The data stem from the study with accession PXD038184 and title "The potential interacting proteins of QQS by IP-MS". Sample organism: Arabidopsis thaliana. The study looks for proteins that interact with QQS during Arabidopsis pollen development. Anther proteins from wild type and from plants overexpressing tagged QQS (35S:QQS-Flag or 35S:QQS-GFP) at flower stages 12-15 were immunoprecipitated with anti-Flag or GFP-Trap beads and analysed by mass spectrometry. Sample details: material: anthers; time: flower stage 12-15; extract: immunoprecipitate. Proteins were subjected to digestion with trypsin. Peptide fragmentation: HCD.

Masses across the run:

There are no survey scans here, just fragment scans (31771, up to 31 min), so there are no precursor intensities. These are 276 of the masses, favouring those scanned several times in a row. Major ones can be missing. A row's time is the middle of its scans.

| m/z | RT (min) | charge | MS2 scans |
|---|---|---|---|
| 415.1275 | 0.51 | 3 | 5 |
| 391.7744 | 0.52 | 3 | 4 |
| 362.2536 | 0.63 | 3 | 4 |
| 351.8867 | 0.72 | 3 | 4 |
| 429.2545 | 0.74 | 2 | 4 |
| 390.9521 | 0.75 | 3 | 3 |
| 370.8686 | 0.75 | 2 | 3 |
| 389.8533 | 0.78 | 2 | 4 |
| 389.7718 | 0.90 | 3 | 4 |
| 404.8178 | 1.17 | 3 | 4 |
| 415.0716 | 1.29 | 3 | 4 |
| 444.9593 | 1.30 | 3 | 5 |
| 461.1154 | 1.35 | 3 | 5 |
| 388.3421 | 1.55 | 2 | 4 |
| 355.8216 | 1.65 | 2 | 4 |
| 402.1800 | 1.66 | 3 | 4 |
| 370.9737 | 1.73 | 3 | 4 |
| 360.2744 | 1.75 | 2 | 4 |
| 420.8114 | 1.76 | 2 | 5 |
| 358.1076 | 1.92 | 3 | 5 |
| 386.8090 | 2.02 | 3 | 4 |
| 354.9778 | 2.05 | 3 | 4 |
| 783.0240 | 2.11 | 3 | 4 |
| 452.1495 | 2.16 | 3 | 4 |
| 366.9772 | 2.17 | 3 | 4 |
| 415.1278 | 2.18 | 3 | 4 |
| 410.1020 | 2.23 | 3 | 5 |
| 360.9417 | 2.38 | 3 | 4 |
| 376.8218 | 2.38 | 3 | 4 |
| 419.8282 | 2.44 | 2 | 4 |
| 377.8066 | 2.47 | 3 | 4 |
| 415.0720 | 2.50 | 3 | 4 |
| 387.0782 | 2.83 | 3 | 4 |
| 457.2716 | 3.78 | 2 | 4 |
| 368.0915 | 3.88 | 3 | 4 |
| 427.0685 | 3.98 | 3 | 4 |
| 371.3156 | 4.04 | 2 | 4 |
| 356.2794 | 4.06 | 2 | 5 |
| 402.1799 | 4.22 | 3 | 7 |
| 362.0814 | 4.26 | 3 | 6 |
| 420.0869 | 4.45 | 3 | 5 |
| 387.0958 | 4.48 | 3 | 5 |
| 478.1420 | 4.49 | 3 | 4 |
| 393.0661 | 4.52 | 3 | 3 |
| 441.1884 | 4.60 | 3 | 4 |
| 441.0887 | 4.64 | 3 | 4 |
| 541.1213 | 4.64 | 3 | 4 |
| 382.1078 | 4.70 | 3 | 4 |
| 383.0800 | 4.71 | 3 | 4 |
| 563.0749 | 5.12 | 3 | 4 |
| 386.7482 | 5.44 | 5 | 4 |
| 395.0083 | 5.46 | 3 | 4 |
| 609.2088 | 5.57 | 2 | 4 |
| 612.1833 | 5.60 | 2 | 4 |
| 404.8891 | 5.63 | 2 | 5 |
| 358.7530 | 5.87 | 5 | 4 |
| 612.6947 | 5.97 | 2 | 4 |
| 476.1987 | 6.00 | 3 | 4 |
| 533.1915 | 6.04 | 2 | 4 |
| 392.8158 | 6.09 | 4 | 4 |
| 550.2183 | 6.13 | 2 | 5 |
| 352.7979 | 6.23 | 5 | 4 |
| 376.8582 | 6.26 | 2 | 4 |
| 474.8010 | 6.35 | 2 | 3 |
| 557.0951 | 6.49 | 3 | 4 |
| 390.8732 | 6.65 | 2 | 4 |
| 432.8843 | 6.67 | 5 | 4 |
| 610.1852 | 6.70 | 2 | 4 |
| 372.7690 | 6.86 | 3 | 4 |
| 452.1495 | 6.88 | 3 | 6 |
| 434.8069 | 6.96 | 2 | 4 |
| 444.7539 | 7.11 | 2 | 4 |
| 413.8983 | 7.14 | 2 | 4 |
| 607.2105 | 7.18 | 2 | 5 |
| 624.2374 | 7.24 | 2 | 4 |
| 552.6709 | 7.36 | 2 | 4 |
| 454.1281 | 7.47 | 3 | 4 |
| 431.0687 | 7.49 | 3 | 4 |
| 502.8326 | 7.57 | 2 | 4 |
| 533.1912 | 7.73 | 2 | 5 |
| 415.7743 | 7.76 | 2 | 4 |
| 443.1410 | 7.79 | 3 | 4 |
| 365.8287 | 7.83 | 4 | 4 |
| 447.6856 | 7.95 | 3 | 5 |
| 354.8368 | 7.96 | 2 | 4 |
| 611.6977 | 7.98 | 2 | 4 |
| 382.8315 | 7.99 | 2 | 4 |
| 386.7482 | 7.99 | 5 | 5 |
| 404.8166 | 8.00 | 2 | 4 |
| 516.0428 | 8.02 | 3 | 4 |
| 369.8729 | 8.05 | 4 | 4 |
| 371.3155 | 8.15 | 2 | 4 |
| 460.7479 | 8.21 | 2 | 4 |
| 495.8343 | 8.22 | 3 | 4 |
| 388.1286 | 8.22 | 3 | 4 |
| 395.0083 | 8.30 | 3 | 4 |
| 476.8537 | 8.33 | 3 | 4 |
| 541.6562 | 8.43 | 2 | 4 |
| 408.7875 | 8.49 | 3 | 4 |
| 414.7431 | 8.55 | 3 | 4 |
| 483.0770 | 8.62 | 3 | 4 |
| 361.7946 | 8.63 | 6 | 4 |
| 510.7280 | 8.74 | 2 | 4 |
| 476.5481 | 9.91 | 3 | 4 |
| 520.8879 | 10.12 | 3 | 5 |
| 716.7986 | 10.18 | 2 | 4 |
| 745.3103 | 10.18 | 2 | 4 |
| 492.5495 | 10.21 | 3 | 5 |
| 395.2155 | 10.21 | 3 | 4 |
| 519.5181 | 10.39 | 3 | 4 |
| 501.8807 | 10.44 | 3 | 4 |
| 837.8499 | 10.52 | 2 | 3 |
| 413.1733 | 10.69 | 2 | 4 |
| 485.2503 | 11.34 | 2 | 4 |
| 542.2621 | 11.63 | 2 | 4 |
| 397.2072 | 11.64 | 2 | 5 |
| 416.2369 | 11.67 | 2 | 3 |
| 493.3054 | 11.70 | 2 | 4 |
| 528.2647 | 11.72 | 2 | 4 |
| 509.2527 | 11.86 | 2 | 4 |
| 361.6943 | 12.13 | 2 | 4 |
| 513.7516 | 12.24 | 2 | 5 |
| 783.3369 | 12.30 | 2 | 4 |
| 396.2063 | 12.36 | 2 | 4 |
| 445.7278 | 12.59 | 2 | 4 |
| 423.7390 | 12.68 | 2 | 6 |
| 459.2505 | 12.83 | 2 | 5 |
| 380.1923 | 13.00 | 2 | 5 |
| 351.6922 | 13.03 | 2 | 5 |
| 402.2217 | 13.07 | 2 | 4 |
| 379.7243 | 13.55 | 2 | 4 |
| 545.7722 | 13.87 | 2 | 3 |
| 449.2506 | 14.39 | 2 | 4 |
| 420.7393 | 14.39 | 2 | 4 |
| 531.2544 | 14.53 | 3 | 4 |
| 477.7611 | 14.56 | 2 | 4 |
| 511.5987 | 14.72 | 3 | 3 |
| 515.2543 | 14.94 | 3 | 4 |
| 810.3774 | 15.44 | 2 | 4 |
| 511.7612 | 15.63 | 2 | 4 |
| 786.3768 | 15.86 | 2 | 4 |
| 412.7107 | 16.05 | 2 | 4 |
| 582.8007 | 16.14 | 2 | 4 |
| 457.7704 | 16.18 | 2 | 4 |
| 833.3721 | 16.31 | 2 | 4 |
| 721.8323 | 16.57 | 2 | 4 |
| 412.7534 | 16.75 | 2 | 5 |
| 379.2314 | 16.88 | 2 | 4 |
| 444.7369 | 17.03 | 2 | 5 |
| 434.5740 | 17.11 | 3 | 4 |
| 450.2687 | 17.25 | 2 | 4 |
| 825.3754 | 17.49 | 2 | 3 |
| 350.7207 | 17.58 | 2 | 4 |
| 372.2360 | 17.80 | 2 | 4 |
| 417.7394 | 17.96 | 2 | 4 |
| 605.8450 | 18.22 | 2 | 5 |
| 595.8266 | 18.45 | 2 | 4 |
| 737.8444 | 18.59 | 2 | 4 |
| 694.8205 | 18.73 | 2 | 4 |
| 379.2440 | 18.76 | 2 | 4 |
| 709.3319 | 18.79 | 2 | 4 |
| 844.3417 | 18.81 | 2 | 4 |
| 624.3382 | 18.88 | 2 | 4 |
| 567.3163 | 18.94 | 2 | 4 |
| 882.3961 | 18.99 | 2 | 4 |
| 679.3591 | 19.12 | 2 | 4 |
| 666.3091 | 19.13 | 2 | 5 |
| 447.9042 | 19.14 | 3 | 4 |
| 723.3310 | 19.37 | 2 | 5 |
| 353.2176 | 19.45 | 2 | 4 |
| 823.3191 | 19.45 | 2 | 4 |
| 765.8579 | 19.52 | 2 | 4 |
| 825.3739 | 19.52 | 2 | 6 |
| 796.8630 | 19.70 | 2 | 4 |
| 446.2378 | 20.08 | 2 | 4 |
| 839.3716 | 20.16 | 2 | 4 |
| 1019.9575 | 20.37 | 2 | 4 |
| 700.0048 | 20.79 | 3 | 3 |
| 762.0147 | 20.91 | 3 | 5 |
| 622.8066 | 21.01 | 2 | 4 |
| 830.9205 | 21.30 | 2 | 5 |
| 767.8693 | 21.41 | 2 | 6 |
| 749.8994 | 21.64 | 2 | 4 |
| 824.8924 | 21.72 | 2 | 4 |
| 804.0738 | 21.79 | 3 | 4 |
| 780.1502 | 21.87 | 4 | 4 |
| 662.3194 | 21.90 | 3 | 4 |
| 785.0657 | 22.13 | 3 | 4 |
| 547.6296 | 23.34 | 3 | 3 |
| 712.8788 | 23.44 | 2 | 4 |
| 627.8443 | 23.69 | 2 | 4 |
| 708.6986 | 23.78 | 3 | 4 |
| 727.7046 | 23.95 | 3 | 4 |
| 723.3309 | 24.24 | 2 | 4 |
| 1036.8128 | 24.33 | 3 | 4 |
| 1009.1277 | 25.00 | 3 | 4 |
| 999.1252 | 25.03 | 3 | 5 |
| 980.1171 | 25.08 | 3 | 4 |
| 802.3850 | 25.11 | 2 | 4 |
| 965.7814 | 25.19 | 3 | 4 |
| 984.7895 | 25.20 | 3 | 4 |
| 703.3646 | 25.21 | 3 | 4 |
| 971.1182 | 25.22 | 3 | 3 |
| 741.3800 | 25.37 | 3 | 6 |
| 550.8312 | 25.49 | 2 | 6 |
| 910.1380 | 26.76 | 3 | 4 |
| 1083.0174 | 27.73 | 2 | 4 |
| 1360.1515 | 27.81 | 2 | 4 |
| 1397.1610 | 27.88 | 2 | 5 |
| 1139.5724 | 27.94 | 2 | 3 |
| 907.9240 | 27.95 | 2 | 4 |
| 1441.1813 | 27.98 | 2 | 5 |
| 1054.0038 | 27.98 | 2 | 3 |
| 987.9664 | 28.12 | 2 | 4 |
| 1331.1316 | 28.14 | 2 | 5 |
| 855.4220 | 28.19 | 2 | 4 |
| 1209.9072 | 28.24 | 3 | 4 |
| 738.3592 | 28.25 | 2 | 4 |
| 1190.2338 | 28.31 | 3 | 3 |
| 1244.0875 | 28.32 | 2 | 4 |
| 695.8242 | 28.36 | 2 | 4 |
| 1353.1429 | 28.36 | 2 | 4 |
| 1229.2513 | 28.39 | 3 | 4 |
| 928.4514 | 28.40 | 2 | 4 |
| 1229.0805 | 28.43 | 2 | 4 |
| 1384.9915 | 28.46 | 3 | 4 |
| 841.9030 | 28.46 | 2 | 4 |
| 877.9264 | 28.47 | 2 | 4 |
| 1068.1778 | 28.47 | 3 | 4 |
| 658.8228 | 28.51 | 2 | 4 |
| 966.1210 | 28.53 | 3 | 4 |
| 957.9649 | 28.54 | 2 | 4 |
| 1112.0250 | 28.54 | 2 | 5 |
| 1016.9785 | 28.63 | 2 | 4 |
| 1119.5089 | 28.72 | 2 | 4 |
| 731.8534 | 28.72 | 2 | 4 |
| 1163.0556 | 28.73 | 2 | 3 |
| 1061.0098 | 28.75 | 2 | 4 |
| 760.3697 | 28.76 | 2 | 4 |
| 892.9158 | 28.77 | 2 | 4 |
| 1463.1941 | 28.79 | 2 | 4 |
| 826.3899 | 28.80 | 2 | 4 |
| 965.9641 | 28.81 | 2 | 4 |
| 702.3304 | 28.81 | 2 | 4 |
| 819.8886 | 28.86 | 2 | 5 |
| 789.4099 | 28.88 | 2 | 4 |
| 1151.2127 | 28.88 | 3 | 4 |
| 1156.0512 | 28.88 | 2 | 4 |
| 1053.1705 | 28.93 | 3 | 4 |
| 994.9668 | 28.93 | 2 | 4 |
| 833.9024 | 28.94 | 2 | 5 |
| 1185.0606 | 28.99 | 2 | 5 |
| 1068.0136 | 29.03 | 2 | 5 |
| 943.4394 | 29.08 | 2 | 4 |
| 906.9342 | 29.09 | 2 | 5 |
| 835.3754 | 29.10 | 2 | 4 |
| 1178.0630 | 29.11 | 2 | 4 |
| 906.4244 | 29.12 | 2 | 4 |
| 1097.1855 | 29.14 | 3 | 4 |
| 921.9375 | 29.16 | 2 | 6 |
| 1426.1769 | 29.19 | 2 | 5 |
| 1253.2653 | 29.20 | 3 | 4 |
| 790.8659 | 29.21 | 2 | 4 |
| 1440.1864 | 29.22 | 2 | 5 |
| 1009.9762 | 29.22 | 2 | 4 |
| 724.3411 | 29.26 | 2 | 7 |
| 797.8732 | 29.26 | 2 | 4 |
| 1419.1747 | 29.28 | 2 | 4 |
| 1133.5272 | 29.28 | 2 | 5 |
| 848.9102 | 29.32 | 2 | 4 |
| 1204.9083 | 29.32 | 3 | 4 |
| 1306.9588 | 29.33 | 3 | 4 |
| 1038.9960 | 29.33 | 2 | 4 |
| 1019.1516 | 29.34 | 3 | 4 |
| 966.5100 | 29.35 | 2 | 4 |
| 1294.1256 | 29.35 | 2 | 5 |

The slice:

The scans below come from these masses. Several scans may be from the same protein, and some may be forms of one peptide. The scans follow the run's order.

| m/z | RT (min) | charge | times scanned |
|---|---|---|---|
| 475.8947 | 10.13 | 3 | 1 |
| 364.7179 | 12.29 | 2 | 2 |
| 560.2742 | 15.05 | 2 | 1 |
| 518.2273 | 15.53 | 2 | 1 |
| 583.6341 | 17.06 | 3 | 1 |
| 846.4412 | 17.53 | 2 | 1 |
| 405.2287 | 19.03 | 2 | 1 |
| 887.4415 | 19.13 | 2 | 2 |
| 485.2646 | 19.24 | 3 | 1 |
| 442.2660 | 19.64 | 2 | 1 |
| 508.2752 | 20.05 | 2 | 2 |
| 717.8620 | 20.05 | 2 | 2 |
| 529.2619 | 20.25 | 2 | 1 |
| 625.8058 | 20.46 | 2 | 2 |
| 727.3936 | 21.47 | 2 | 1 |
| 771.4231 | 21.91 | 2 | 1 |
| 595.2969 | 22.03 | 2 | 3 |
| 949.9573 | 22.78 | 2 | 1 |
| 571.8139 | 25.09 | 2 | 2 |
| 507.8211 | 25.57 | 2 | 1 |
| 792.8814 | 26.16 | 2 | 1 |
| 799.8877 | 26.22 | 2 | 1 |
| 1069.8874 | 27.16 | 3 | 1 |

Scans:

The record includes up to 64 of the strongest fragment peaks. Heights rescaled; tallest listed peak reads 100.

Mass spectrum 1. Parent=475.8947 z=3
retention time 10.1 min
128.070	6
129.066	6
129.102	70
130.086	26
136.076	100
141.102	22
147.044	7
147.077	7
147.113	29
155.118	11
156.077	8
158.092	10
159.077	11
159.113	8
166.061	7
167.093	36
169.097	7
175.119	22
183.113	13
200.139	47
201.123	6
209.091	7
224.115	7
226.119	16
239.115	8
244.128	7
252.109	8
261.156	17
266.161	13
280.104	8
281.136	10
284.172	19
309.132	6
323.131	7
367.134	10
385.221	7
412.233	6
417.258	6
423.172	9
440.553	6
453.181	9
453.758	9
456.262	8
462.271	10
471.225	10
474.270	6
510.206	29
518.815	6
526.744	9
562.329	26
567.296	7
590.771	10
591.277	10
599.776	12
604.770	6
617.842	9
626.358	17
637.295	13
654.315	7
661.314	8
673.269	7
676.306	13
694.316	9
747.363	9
Explained peaks: 147.11 = y1 +K, 261.16 = y2 +N, 474.27 = y4 +NV, 747.36 = y7 +ASD, 471.23 = y8 2+ +H[Carbamidomethyl], 599.78 = y10 2+ +EQ, 129.10 = y1-H2O, 130.09 = y1-NH3, 244.13 = y2-NH3, 526.74 = y9-NH3 2+, 590.77 = y10-H2O 2+, 200.14 = a2, 591.28 = y10-H2O 2+ isotope
Proposed peptide: NIEQH[Carbamidomethyl]ASDNVNK
Assignment confidence: 65%

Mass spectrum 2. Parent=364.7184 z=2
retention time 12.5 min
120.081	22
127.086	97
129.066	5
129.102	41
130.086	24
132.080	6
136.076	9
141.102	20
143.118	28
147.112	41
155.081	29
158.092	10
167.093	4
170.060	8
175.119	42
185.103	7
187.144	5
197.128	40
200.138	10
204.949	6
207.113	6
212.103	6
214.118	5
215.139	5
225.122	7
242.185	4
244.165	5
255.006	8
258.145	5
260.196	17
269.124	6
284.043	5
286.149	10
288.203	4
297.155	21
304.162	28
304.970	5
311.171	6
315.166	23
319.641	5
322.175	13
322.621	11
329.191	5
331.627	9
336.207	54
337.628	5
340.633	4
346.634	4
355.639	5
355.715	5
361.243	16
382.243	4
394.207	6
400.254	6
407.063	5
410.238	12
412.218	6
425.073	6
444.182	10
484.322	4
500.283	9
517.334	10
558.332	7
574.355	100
Explained peaks: 147.11 = y1 +K, 260.20 = y2 +I, 361.24 = y3 +T, 517.33 = y5 +GV, 574.36 = y6 +G, 336.21 = y7 2+ +P, 155.08 = b2 +GP, 212.10 = b3 +G, 269.12 = b4 +G, 129.10 = y1-H2O, 130.09 = y1-NH3, 242.19 = y2-H2O, 127.09 = a2, 355.72 = precursor-H2O 2+, 187.14 = int TI-CO, 197.13 = int TI-H2O, 214.12 = int GGV, 215.14 = int TI, 258.15 = int GVT, 311.17 = int PGGV, 315.17 = int GGVT, 412.22 = int PGGVT
Proposed peptide: GPGGVTIK
Assignment confidence: 99%

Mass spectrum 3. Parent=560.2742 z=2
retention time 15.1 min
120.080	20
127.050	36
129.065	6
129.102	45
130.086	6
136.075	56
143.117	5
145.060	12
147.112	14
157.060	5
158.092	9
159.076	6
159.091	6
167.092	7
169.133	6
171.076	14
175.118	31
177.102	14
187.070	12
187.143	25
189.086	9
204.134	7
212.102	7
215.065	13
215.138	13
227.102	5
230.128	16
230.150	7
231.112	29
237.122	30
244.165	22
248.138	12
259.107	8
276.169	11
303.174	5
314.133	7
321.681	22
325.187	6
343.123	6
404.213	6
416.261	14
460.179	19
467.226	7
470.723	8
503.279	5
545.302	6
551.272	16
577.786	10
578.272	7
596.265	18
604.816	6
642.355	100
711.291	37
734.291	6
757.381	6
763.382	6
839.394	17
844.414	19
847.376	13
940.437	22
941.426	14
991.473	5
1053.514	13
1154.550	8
Explained peaks: 175.12 = y1 +R, 303.17 = y2 +Q, 416.26 = y3 +L, 545.30 = y4 +E, 642.36 = y5 +P, 321.68 = y5 2+, 757.38 = y6 +D, 844.41 = y7 +S, 991.47 = y8 +F, 158.09 = y1-NH3, 259.11 = b2-NH3, 460.18 = b4-H2O, 248.14 = a2, 551.27 = precursor-H2O 2+, 120.08 = imm. F
Proposed peptide: QFSDPELQR
Assignment confidence: 99%

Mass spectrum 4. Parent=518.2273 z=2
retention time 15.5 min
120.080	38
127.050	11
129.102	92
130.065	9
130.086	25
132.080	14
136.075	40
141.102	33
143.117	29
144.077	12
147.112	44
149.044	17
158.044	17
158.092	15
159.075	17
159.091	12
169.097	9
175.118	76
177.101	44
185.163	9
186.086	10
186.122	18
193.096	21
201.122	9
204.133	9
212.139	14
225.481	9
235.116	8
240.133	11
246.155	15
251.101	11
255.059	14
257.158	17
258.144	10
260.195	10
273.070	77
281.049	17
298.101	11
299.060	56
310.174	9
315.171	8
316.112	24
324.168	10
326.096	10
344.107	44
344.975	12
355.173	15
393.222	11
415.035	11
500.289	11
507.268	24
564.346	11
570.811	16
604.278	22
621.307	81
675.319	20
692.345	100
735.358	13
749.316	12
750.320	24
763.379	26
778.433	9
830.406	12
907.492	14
Explained peaks: 175.12 = y1 +R, 246.16 = y2 +A, 393.22 = y3 +F, 507.27 = y4 +N, 621.31 = y5 +N, 692.35 = y6 +A, 763.38 = y7 +A, 158.04 = b1 +[Formyl]-E, 273.07 = b2 +D, 344.11 = b3 +A, 158.09 = y1-NH3, 604.28 = y5-NH3, 675.32 = y6-NH3, 255.06 = b2-H2O, 326.10 = b3-H2O, 316.11 = a3, 186.09 = int AN, 120.08 = imm. F
Proposed peptide: [Formyl]-EDAANNFAR
Assignment confidence: 90%

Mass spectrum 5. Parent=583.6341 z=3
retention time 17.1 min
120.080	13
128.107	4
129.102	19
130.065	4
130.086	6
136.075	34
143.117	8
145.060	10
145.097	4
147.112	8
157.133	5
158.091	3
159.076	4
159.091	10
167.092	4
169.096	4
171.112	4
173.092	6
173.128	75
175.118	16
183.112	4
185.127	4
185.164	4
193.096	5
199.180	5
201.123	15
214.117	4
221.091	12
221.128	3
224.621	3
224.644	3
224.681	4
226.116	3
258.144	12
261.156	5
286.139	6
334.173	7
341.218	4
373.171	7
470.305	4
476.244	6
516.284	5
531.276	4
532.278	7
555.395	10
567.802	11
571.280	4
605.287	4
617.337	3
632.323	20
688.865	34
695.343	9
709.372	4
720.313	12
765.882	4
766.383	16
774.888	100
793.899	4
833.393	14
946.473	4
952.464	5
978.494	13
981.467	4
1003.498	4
Explained peaks: 175.12 = y1 +R, 516.28 = y4 +NLN, 617.34 = y5 +T, 978.49 = y8 +PTY, 567.80 = y9 2+ +R, 632.32 = y10 2+ +E, 688.87 = y11 2+ +I, 774.89 = y12 2+ +D[Carbamidomethyl], 201.12 = b2 +SL, 373.17 = b3 +D[Carbamidomethyl], 158.09 = y1-NH3, 765.88 = y12-H2O 2+, 183.11 = b2-H2O, 952.46 = b8-NH3, 476.24 = b8-H2O 2+, 173.13 = a2, 258.14 = int LD[Carbamidomethyl]-CO, 286.14 = int LD[Carbamidomethyl], 571.28 = int D[Carbamidomethyl]IER, 136.08 = imm. Y
Proposed peptide: SLD[Carbamidomethyl]IERPTYTNLNR
Assignment confidence: 90%

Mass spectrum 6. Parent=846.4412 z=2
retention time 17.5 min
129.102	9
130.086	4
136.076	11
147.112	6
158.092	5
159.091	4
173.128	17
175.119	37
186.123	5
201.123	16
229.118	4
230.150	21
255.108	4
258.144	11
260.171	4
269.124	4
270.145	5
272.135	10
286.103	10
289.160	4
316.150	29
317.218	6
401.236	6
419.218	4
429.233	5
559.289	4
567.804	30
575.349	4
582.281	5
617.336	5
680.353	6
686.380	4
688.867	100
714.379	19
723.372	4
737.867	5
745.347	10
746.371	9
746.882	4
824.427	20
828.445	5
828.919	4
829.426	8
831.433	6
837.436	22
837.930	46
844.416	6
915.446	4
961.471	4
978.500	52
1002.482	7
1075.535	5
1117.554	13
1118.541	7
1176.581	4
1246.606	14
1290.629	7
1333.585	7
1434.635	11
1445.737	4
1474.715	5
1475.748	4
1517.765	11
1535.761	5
Compared with scan 5, this peptide measures about 57.01 Da lighter. Shared peaks include that scan's b2, y1, y5, y8, y9 2+ and y11 2+. Moved by the same mass: scan 5's b3 to 316.15.
Explained peaks: 175.12 = y1 +R, 289.16 = y2 +N, 617.34 = y5 +TNL, 978.50 = y8 +PTY, 567.80 = y9 2+ +R, 688.87 = y11 2+ +IE, 201.12 = b2 +SL, 316.15 = b3 +D, 429.23 = b4 +I, 714.38 = b6 +ER, 1075.54 = b9 +PTY, 1176.58 = b10 +T, 1290.63 = b11 +N, 1517.77 = b13 +LN, 158.09 = y1-NH3, 272.14 = y2-NH3, 961.47 = y8-NH3, 559.29 = y9-NH3 2+, 1246.61 = y10-NH3, 680.35 = y11-NH3 2+, 1474.72 = y12-NH3, 737.87 = y12-NH3 2+, 173.13 = a2, 401.24 = a4, 686.38 = a6, 837.44 = precursor-H2O 2+, 837.93 = precursor-NH3 2+, 229.12 = int LD, 136.08 = imm. Y
Proposed peptide: SLDIERPTYTNLNR
Assignment confidence: 99%

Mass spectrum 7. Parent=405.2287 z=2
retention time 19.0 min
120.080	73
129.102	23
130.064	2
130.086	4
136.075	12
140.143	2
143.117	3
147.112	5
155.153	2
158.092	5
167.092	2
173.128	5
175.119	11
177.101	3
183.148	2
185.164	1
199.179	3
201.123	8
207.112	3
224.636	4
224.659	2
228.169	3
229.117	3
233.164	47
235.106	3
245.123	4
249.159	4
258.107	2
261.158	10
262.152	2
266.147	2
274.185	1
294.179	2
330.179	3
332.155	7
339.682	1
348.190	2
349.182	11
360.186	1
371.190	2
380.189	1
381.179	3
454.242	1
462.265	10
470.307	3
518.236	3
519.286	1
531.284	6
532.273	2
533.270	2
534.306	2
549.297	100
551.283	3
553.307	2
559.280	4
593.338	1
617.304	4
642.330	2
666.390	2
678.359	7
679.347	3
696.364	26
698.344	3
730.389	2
Explained peaks: 175.12 = y1 +R, 262.15 = y2 +S, 349.18 = y3 +S, 462.27 = y4 +I, 549.30 = y5 +S, 696.36 = y6 +F, 261.16 = b2 +LF, 348.19 = b3 +S, 158.09 = y1-NH3, 245.12 = y2-NH3, 332.16 = y3-NH3, 531.28 = y5-H2O, 532.27 = y5-NH3, 266.15 = y5-H2O 2+, 678.36 = y6-H2O, 339.68 = y6-H2O 2+, 330.18 = b3-H2O, 233.16 = a2, 173.13 = int SI-CO, 201.12 = int SI, 207.11 = int FS-CO, 235.11 = int FS, 120.08 = imm. F
Proposed peptide: LFSISSR
Assignment confidence: 99%

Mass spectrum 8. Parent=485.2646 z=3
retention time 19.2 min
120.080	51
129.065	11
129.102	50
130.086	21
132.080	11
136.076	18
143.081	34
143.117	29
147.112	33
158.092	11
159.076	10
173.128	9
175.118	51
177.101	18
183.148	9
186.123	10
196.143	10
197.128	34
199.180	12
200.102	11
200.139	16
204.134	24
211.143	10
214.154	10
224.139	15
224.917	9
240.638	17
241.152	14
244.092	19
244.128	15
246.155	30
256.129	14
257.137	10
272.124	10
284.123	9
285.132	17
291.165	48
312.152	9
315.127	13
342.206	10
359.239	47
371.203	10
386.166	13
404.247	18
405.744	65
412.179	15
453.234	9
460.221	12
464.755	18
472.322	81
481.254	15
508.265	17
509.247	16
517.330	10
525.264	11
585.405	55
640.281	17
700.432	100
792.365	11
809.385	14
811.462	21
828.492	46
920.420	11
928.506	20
Explained peaks: 147.11 = y1 +K, 204.13 = y2 +G, 291.17 = y3 +S, 404.25 = y4 +I, 517.33 = y5 +L, 928.51 = y8 +PE[Carbamidomethyl]Q, 464.76 = y8 2+, 809.39 = b6, 129.10 = y1-H2O, 130.09 = y1-NH3, 186.12 = y2-H2O, 224.14 = b2-H2O, 371.20 = b3-H2O, 508.27 = b4-H2O, 509.25 = b4-NH3, 792.37 = b6-NH3, 920.42 = b7-NH3, 460.22 = b7-H2O 2+, 214.15 = a2, 412.18 = int PE[Carbamidomethyl]Q, 525.26 = int PE[Carbamidomethyl]QL, 120.08 = imm. F
Proposed peptide: QLFHPE[Carbamidomethyl]QLISGK
Assignment confidence: 75%

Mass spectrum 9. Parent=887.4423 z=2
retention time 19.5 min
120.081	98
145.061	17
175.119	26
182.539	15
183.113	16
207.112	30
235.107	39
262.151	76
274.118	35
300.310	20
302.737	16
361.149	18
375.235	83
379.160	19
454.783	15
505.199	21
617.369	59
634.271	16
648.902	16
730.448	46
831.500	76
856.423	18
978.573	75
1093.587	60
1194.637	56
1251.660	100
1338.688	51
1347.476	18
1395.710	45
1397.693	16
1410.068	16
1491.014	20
Explained peaks: nothing assigned
Proposed peptide: none found

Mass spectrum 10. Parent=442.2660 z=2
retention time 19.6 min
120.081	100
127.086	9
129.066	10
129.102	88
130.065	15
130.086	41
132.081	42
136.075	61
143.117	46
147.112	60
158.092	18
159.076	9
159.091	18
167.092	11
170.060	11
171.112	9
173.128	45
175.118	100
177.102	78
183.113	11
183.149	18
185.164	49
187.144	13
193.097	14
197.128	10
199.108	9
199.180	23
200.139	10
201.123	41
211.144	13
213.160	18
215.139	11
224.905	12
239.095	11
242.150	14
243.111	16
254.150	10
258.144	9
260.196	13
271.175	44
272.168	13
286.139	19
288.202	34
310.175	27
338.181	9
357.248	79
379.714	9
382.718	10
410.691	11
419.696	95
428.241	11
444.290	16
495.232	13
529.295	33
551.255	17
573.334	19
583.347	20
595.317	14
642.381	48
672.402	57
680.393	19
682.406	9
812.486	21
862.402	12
Explained peaks: 147.11 = y1 +K, 260.20 = y2 +L, 357.25 = y3 +P, 529.30 = y4 +D[Carbamidomethyl], 642.38 = y5 +I, 812.49 = y7 +GI, 129.07 = b2 +AG, 242.15 = b3 +I, 129.10 = y1-H2O, 130.09 = y1-NH3
Proposed peptide: AGIID[Carbamidomethyl]PLK
Assignment confidence: 90%

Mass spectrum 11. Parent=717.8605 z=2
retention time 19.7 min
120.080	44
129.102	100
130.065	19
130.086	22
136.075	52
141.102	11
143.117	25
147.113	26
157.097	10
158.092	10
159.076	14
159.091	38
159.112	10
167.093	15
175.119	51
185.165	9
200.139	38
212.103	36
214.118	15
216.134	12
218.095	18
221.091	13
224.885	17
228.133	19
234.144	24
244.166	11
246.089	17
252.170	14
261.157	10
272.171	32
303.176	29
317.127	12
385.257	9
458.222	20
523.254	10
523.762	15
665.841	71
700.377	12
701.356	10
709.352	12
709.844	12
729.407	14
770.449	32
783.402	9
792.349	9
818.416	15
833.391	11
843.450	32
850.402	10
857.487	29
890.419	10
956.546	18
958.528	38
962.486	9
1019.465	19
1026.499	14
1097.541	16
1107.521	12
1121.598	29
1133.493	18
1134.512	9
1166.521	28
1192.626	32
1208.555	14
Explained peaks: 175.12 = y1 +R, 272.17 = y2 +P, 385.26 = y3 +I, 729.41 = y6 +C[Propionamide]AV, 843.45 = y7 +N, 956.55 = y8 +I, 221.09 = b2 +YG, 158.09 = y1-NH3, 709.35 = precursor-NH3 2+, 136.08 = imm. Y
Proposed peptide: YGEEINC[Propionamide]AVIPR
Assignment confidence: 40%

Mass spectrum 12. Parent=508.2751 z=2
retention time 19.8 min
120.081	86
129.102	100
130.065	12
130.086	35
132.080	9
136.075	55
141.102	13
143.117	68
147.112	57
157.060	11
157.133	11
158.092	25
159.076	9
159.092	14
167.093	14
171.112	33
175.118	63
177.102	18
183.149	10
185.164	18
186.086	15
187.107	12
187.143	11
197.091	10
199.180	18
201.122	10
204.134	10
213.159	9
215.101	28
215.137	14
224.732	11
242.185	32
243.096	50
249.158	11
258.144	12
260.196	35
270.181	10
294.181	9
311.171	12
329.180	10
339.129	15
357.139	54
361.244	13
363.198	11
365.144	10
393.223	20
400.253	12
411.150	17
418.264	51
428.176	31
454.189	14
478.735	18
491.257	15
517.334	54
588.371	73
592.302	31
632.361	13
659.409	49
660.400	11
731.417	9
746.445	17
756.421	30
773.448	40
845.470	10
Explained peaks: 147.11 = y1 +K, 260.20 = y2 +I, 361.24 = y3 +T, 418.26 = y4 +G, 517.33 = y5 +V, 588.37 = y6 +A, 659.41 = y7 +A, 773.45 = y8 +N, 243.10 = b2 +[Formyl]-DV, 357.14 = b3 +N, 428.18 = b4 +A, 129.10 = y1-H2O, 130.09 = y1-NH3, 242.19 = y2-H2O, 400.25 = y4-H2O, 756.42 = y8-NH3, 339.13 = b3-H2O, 411.15 = b4-NH3, 215.10 = a2, 143.12 = int AV-CO, 158.09 = int NA-CO, 159.08 = int GT, 171.11 = int AV, 186.09 = int NA, 187.14 = int TI-CO, 215.14 = int TI, 258.14 = int VGT, 329.18 = int AVGT
Proposed peptide: [Formyl]-DVNAAVGTIK
Assignment confidence: 85%

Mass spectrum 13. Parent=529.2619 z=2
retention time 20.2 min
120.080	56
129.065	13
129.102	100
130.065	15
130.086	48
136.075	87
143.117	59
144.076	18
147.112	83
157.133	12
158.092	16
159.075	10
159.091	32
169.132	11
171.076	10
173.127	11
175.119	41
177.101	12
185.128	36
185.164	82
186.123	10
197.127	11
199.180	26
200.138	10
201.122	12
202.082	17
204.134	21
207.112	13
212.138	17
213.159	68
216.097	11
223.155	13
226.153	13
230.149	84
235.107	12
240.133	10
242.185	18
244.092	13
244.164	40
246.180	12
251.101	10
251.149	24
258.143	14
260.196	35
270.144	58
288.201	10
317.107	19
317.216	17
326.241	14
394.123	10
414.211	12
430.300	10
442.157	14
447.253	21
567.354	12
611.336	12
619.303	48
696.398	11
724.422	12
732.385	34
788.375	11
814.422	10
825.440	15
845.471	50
Explained peaks: 147.11 = y1 +K, 260.20 = y2 +I, 129.07 = b1 +[Carbamidomethyl]-A, 244.09 = b2 +D, 129.10 = y1-H2O, 130.09 = y1-NH3, 242.19 = y2-H2O, 216.10 = a2, 136.08 = imm. Y
Proposed peptide: [Carbamidomethyl]-ADYDYLIK
Assignment confidence: 45%
Other possibilities: AD[Carbamidomethyl]YDYLIK (10%)
Too few site-determining ions to place the modification firmly.

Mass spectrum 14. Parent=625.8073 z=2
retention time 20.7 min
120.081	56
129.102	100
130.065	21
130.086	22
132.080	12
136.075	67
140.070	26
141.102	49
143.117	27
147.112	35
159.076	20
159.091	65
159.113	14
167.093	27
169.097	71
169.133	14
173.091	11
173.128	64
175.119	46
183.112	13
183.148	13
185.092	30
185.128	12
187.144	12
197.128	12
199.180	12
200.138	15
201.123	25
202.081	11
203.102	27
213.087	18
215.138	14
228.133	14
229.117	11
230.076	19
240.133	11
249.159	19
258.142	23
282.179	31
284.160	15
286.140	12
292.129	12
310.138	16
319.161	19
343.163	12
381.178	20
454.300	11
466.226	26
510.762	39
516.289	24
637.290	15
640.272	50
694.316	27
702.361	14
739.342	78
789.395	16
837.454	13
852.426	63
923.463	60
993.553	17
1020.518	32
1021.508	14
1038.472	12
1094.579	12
Explained peaks: 147.11 = y1 +K, 319.16 = y3 +GD, 466.23 = y4 +F, 640.27 = y5 +C[Propionamide], 739.34 = y6 +V, 852.43 = y7 +I, 923.46 = y8 +A, 1020.52 = y9 +P, 510.76 = y9 2+, 129.10 = y1-H2O, 130.09 = y1-NH3, 213.09 = b2-H2O, 310.14 = b3-H2O, 381.18 = b4-H2O, 203.10 = a2, 282.18 = int PAI, 702.36 = int PAIVC[Propionamide]F, 120.08 = imm. F
Proposed peptide: ETPAIVC[Propionamide]FGDK
Assignment confidence: 90%

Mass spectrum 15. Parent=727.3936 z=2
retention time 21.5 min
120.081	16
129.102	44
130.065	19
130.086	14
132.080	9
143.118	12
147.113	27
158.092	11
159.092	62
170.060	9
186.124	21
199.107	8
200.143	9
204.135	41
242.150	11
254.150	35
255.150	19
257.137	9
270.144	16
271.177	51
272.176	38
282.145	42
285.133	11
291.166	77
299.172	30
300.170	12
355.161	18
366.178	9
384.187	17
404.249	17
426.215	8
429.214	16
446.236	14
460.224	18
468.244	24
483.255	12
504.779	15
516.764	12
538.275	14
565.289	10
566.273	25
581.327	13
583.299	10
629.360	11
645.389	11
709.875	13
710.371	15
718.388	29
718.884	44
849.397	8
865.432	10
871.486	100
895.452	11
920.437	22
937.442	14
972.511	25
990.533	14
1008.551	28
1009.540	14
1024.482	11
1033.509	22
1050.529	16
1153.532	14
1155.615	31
Explained peaks: 147.11 = y1 +K, 204.14 = y2 +G, 291.17 = y3 +S, 404.25 = y4 +I, 645.39 = y6 +QL, 871.49 = y8 +PE, 1008.55 = y9 +H, 504.78 = y9 2+, 1155.62 = y10 +F, 299.17 = b2 +[Carbamidomethyl]-QL, 446.24 = b3 +F, 583.30 = b4 +H, 937.44 = b7 +PEQ, 1050.53 = b8 +L, 129.10 = y1-H2O, 130.09 = y1-NH3, 186.12 = y2-H2O, 990.53 = y9-H2O, 282.15 = b2-NH3, 429.21 = b3-NH3, 565.29 = b4-H2O, 566.27 = b4-NH3, 920.44 = b7-NH3, 460.22 = b7-H2O 2+, 1033.51 = b8-NH3, 516.76 = b8-H2O 2+, 158.09 = a1, 271.18 = a2, 718.39 = precursor-H2O 2+, 718.88 = precursor-NH3 2+, 242.15 = int QL, 285.13 = int FH, 355.16 = int PEQ, 468.24 = int PEQL, 581.33 = int PEQLI, 120.08 = imm. F
Proposed peptide: [Carbamidomethyl]-QLFHPEQLISGK
Assignment confidence: 30%

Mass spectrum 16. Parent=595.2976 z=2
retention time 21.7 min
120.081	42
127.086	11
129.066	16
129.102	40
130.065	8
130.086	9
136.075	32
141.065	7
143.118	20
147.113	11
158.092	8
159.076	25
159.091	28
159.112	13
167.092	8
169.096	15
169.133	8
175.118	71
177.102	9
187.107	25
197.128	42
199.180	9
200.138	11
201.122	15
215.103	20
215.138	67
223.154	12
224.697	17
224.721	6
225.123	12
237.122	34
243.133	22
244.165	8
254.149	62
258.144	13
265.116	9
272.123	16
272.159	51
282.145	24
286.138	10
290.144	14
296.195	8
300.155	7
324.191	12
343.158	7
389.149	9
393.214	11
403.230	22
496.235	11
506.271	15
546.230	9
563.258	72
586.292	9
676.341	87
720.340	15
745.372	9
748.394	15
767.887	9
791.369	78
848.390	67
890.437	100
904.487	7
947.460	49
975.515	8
Explained peaks: 175.12 = y1 +R, 290.14 = y2 +D, 403.23 = y3 +L, 563.26 = y4 +C[Carbamidomethyl], 676.34 = y5 +L, 848.39 = y6 +D[Carbamidomethyl], 947.46 = y7 +V, 243.13 = b2 +EI, 158.09 = y1-NH3, 546.23 = y4-NH3, 225.12 = b2-H2O, 324.19 = b3-H2O, 496.24 = b4-H2O, 215.14 = a2, 586.29 = precursor-H2O 2+, 389.15 = int C[Carbamidomethyl]LD
Proposed peptide: EIVD[Carbamidomethyl]LC[Carbamidomethyl]LDR
Assignment confidence: 70%

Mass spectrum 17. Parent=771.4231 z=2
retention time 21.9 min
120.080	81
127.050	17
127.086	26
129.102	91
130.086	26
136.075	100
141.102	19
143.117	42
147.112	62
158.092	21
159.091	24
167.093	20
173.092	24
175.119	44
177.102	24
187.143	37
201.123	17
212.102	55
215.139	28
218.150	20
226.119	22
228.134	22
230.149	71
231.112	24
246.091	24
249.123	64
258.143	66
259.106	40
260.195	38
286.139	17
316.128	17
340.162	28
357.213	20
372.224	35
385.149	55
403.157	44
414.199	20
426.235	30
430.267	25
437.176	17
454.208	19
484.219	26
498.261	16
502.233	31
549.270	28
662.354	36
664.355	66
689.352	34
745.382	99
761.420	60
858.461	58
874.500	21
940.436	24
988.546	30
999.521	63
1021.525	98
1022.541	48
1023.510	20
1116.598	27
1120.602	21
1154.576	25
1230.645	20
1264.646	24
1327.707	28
Explained peaks: 147.11 = y1 +K, 260.20 = y2 +I, 549.27 = y4 +C[Propionamide]D, 662.35 = y5 +L, 761.42 = y6 +V, 874.50 = y7 +I, 988.55 = y8 +N, 1116.60 = y9 +Q, 1230.65 = y10 +N, 1327.71 = y11 +P, 664.36 = y11 2+, 215.14 = b2 +IT, 426.24 = b4 +PN, 129.10 = y1-H2O, 130.09 = y1-NH3, 357.21 = y3-H2O, 1264.65 = b11-H2O, 187.14 = a2, 340.16 = int PNQ, 502.23 = int VLC[Propionamide]D
Proposed peptide: ITPNQNIVLC[Propionamide]DIK
Assignment confidence: 75%

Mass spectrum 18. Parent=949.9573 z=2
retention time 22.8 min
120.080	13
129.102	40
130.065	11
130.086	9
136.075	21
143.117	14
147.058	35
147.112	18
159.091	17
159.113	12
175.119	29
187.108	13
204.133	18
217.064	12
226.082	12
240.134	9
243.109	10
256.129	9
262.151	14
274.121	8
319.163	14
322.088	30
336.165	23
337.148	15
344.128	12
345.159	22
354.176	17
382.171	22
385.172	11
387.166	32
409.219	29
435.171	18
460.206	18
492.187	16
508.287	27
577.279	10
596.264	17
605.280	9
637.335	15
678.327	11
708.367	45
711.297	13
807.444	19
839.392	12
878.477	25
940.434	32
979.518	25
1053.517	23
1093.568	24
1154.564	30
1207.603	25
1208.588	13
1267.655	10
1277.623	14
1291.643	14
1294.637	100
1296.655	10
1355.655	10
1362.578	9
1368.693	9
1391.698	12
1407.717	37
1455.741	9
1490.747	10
Explained peaks: 175.12 = y1 +R, 262.15 = y2 +S, 409.22 = y3 +F, 508.29 = y4 +V, 637.34 = y5 +E, 708.37 = y6 +A, 878.48 = y8 +AV, 979.52 = y9 +T, 1093.57 = y10 +N, 1207.60 = y11 +N, 1294.64 = y12 +S, 1407.72 = y13 +I, 345.16 = b3 +AVC[Propionamide], 605.28 = b5 +M[Oxidation]I, 143.12 = a2, 577.28 = a5, 274.12 = int VC[Propionamide], 322.09 = int C[Propionamide]M[Oxidation], 435.17 = int C[Propionamide]M[Oxidation]I, 120.08 = imm. F
Proposed peptide: AVC[Propionamide]M[Oxidation]ISNNTAVAEVFSR
Assignment confidence: 70%

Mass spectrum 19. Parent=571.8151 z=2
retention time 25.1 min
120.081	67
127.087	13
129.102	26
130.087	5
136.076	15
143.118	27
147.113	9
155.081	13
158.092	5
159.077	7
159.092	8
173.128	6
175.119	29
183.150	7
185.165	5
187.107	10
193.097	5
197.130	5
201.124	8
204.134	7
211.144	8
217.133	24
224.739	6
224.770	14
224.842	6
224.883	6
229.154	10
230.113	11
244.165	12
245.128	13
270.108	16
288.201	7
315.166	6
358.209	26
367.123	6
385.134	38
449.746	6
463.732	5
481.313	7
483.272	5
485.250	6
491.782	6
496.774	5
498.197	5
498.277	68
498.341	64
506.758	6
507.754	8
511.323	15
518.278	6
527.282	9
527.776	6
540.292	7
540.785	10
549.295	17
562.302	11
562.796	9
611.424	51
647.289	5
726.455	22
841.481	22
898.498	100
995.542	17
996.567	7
Explained peaks: 175.12 = y1 +R, 288.20 = y2 +I, 498.34 = y4 +PI, 611.42 = y5 +I, 726.46 = y6 +D, 841.48 = y7 +D, 898.50 = y8 +G, 449.75 = y8 2+, 995.54 = y9 +P, 498.28 = y9 2+, 245.13 = b2 +FP, 158.09 = y1-NH3, 481.31 = y4-NH3, 217.13 = a2, 127.09 = int PG-CO, 155.08 = int PG, 183.15 = int IP-CO, 211.14 = int IP, 270.11 = int PGD, 385.13 = int PGDD, 120.08 = imm. F
Proposed peptide: FPGDDIPIIR
Assignment confidence: 99%

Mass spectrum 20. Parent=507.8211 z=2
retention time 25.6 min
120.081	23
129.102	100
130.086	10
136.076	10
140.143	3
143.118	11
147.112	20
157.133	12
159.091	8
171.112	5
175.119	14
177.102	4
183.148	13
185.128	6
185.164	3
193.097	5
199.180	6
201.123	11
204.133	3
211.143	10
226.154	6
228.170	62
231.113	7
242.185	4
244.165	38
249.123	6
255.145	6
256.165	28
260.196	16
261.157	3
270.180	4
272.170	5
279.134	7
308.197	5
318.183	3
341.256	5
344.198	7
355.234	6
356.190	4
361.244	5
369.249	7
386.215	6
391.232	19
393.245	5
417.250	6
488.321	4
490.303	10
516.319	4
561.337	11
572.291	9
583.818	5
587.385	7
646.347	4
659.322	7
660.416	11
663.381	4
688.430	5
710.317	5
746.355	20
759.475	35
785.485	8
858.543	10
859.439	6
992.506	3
Explained peaks: 147.11 = y1 +K, 244.17 = y2 +P, 391.23 = y3 +F, 561.34 = y5 +GI, 759.48 = y7 +VV, 858.54 = y8 +V, 256.17 = b2 +[Carbamidomethyl]-VV, 355.23 = b3 +V, 130.09 = y1-NH3, 226.15 = y2-H2O, 129.10 = a1, 228.17 = a2, 143.12 = int GI-CO, 171.11 = int GI, 261.16 = int IF, 270.18 = int VGI, 318.18 = int GIF, 369.25 = int VVGI, 417.25 = int VGIF, 120.08 = imm. F
Proposed peptide: [Carbamidomethyl]-VVVVGIFPK
Assignment confidence: 85%

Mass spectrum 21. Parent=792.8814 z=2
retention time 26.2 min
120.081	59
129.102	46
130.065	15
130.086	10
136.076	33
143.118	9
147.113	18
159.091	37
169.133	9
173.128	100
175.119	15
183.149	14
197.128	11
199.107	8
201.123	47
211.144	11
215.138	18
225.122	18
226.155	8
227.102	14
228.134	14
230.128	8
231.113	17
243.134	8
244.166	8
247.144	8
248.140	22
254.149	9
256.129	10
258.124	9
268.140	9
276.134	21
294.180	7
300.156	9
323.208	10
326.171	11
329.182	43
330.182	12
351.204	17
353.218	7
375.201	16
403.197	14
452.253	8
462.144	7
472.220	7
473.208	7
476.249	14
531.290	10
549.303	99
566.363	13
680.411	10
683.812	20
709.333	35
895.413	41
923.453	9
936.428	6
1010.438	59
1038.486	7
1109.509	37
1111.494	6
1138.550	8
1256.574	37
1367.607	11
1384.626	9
Explained peaks: 147.11 = y1 +K, 294.18 = y2 +F, 351.20 = y3 +G, 452.25 = y4 +T, 549.30 = y5 +P, 709.33 = y6 +C[Carbamidomethyl], 895.41 = y7 +W, 1010.44 = y8 +D, 1109.51 = y9 +V, 1256.57 = y10 +F, 1384.63 = y11 +Q, 201.12 = b2 +TV, 329.18 = b3 +Q, 476.25 = b4 +F, 129.10 = y1-H2O, 130.09 = y1-NH3, 531.29 = y5-H2O, 1367.61 = y11-NH3, 683.81 = y11-H2O 2+, 173.13 = a2, 199.11 = int PT, 228.13 = int VQ, 247.14 = int FV, 248.14 = int QF-CO, 256.13 = int PTG, 276.13 = int QF, 375.20 = int VQF, 403.20 = int PTGF, 462.14 = int DWC[Carbamidomethyl], 120.08 = imm. F, 159.09 = imm. W
Proposed peptide: TVQFVDWC[Carbamidomethyl]PTGFK
Assignment confidence: 99%

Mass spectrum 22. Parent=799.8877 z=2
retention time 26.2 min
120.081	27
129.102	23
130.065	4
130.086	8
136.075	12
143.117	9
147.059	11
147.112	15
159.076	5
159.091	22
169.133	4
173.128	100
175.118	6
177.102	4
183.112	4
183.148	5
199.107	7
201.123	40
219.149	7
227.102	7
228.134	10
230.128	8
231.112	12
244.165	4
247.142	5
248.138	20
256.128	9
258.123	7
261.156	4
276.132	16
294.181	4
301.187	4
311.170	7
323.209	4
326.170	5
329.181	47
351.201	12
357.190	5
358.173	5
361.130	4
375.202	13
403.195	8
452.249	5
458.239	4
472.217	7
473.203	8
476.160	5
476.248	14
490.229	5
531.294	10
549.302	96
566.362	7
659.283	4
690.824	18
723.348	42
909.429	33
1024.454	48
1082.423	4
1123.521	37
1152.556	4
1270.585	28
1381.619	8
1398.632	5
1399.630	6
Against scan 21, the neutral mass is about 14.01 Da heavier. Shared peaks include that scan's b2, b3, b4, y1, y2, y3, y4 and y5. Moved by the same mass: that scan's y6 to 723.35, y7 to 909.43, y8 to 1024.45, y9 to 1123.52, y10 to 1270.59.
Explained peaks: 147.11 = y1 +K, 294.18 = y2 +F, 351.20 = y3 +G, 452.25 = y4 +T, 549.30 = y5 +P, 723.35 = y6 +C[Propionamide], 909.43 = y7 +W, 1024.45 = y8 +D, 1123.52 = y9 +V, 1270.59 = y10 +F, 201.12 = b2 +TV, 329.18 = b3 +Q, 476.25 = b4 +F, 129.10 = y1-H2O, 130.09 = y1-NH3, 531.29 = y5-H2O, 1381.62 = y11-NH3, 690.82 = y11-H2O 2+, 183.11 = b2-H2O, 311.17 = b3-H2O, 458.24 = b4-H2O, 173.13 = a2, 301.19 = a3, 159.08 = int TG, 199.11 = int PT, 219.15 = int FV-CO, 228.13 = int VQ, 247.14 = int FV, 248.14 = int QF-CO, 256.13 = int PTG, 276.13 = int QF, 361.13 = int WC[Propionamide], 375.20 = int VQF, 403.20 = int PTGF, 476.16 = int DWC[Propionamide], 490.23 = int QFVD, 120.08 = imm. F, 159.09 = imm. W
Proposed peptide: TVQFVDWC[Propionamide]PTGFK
Assignment confidence: 90%

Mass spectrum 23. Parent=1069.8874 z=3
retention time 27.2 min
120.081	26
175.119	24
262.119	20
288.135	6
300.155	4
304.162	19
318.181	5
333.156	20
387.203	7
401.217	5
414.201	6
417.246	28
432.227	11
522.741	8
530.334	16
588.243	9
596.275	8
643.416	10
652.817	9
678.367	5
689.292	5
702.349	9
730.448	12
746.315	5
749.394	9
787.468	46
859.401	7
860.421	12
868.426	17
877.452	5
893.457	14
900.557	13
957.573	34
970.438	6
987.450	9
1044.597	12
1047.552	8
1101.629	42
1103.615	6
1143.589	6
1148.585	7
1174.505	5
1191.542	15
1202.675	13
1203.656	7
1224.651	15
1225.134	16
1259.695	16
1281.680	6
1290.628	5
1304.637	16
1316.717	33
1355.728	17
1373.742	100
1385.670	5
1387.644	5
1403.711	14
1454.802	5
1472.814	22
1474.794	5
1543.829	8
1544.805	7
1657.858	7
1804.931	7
Explained peaks: 175.12 = y1 +R, 304.16 = y2 +E, 417.25 = y3 +L, 530.33 = y4 +L, 643.42 = y5 +L, 730.45 = y6 +S, 787.47 = y7 +G, 900.56 = y8 +L, 957.57 = y9 +G, 1044.60 = y10 +S, 1101.63 = y11 +G, 1202.68 = y12 +T, 1259.70 = y13 +G, 1316.72 = y14 +G, 1373.74 = y15 +G, 1472.81 = y16 +V, 1543.83 = y17 +A, 300.16 = b3 +LAD, 414.20 = b4 +N, 588.24 = b5 +C[Propionamide], 689.29 = b6 +T, 746.32 = b7 +G, 859.40 = b8 +L, 987.45 = b9 +Q, 1191.54 = b11 +GF, 1304.64 = b12 +L, 1403.71 = b13 +V, 1355.73 = y15-H2O, 678.37 = y15-H2O 2+, 1454.80 = y16-H2O, 970.44 = b9-NH3, 1174.51 = b11-NH3, 1385.67 = b13-H2O, 262.12 = int FN, 318.18 = int GFL, 333.16 = int QGF, 432.23 = int VFNA, 120.08 = imm. F
Proposed peptide: LADNC[Propionamide]TGLQGFLVFNAVGGGTGSGLGSLLLER
Assignment confidence: 90%

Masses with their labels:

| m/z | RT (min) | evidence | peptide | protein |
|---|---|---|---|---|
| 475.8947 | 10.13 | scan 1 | NIEQH[Carbamidomethyl]ASDNVNK (uncertain) | RABE1C (or a close relative), if the peptide is right |
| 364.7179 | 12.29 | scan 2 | GPGGVTIK | PRF2 (or a close relative) |
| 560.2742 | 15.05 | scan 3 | QFSDPELQR | HSP70-14 (or a close relative) |
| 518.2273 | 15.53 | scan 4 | [Formyl]-EDAANNFAR | TUBA5 (or a close relative) |
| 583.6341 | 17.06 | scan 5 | SLD[Carbamidomethyl]IERPTYTNLNR | TUBA5 |
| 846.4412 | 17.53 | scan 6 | SLDIERPTYTNLNR | TUBA5 |
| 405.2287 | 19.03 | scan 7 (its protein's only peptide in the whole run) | LFSISSR | At5g27400 (Q84TD5) (rests on one peptide) |
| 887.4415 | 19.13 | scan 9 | unknown | - |
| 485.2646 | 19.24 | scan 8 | QLFHPE[Carbamidomethyl]QLISGK (uncertain) | TUBA5 (or a close relative), if the peptide is right |
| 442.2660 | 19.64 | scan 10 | AGIID[Carbamidomethyl]PLK | CPN60 (or a close relative) |
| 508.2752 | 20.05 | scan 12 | [Formyl]-DVNAAVGTIK | TUBA5 (or a close relative) |
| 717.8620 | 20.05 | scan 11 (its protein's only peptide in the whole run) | YGEEINC[Propionamide]AVIPR (only a guess) | AAE3, if the peptide is right (rests on one peptide) |
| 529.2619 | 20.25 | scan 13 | [Carbamidomethyl]-ADYDYLIK (only a guess) | RABE1C (or a close relative), if the peptide is right |
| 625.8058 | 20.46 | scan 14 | ETPAIVC[Propionamide]FGDK | HSP70-14 (or a close relative) |
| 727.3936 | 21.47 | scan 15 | [Carbamidomethyl]-QLFHPEQLISGK (only a guess) | TUBA5 (or a close relative), if the peptide is right |
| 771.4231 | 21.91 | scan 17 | ITPNQNIVLC[Propionamide]DIK (uncertain) | SIR, if the peptide is right |
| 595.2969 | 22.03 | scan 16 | EIVD[Carbamidomethyl]LC[Carbamidomethyl]LDR (uncertain) | TUBA5 (or a close relative), if the peptide is right |
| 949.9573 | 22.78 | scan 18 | AVC[Propionamide]M[Oxidation]ISNNTAVAEVFSR (uncertain) | TUBA5 (or a close relative), if the peptide is right |
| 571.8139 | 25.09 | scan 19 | FPGDDIPIIR | TUFA |
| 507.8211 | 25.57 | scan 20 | [Carbamidomethyl]-VVVVGIFPK | PDIL1-1 |
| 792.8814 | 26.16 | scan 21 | TVQFVDWC[Carbamidomethyl]PTGFK | TUBA5 |
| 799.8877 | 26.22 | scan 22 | TVQFVDWC[Propionamide]PTGFK | TUBA5 |
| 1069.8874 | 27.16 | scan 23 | LADNC[Propionamide]TGLQGFLVFNAVGGGTGSGLGSLLLER | TUBA5 (or a close relative) |

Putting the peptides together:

- Scans 3 and 14: 2 peptides of Heat shock 70 kDa protein 14 (HSP70-14, Q9S7C0). These scans cover residues 34-44 and 74-82 of its 831 residues. Each could also come from a close relative.
- Scans 4, 5, 6, 12, 21, 22 and 23: 5 peptides of Tubulin alpha-5 chain (TUBA5, B9DHQ0). These scans cover residues 97-105, 125-156, 216-229, 327-336 and 340-352 of its 450 residues. 3 of the peptides could also come from a close relative. Scans 8, 15, 16 and 18 may belong here too.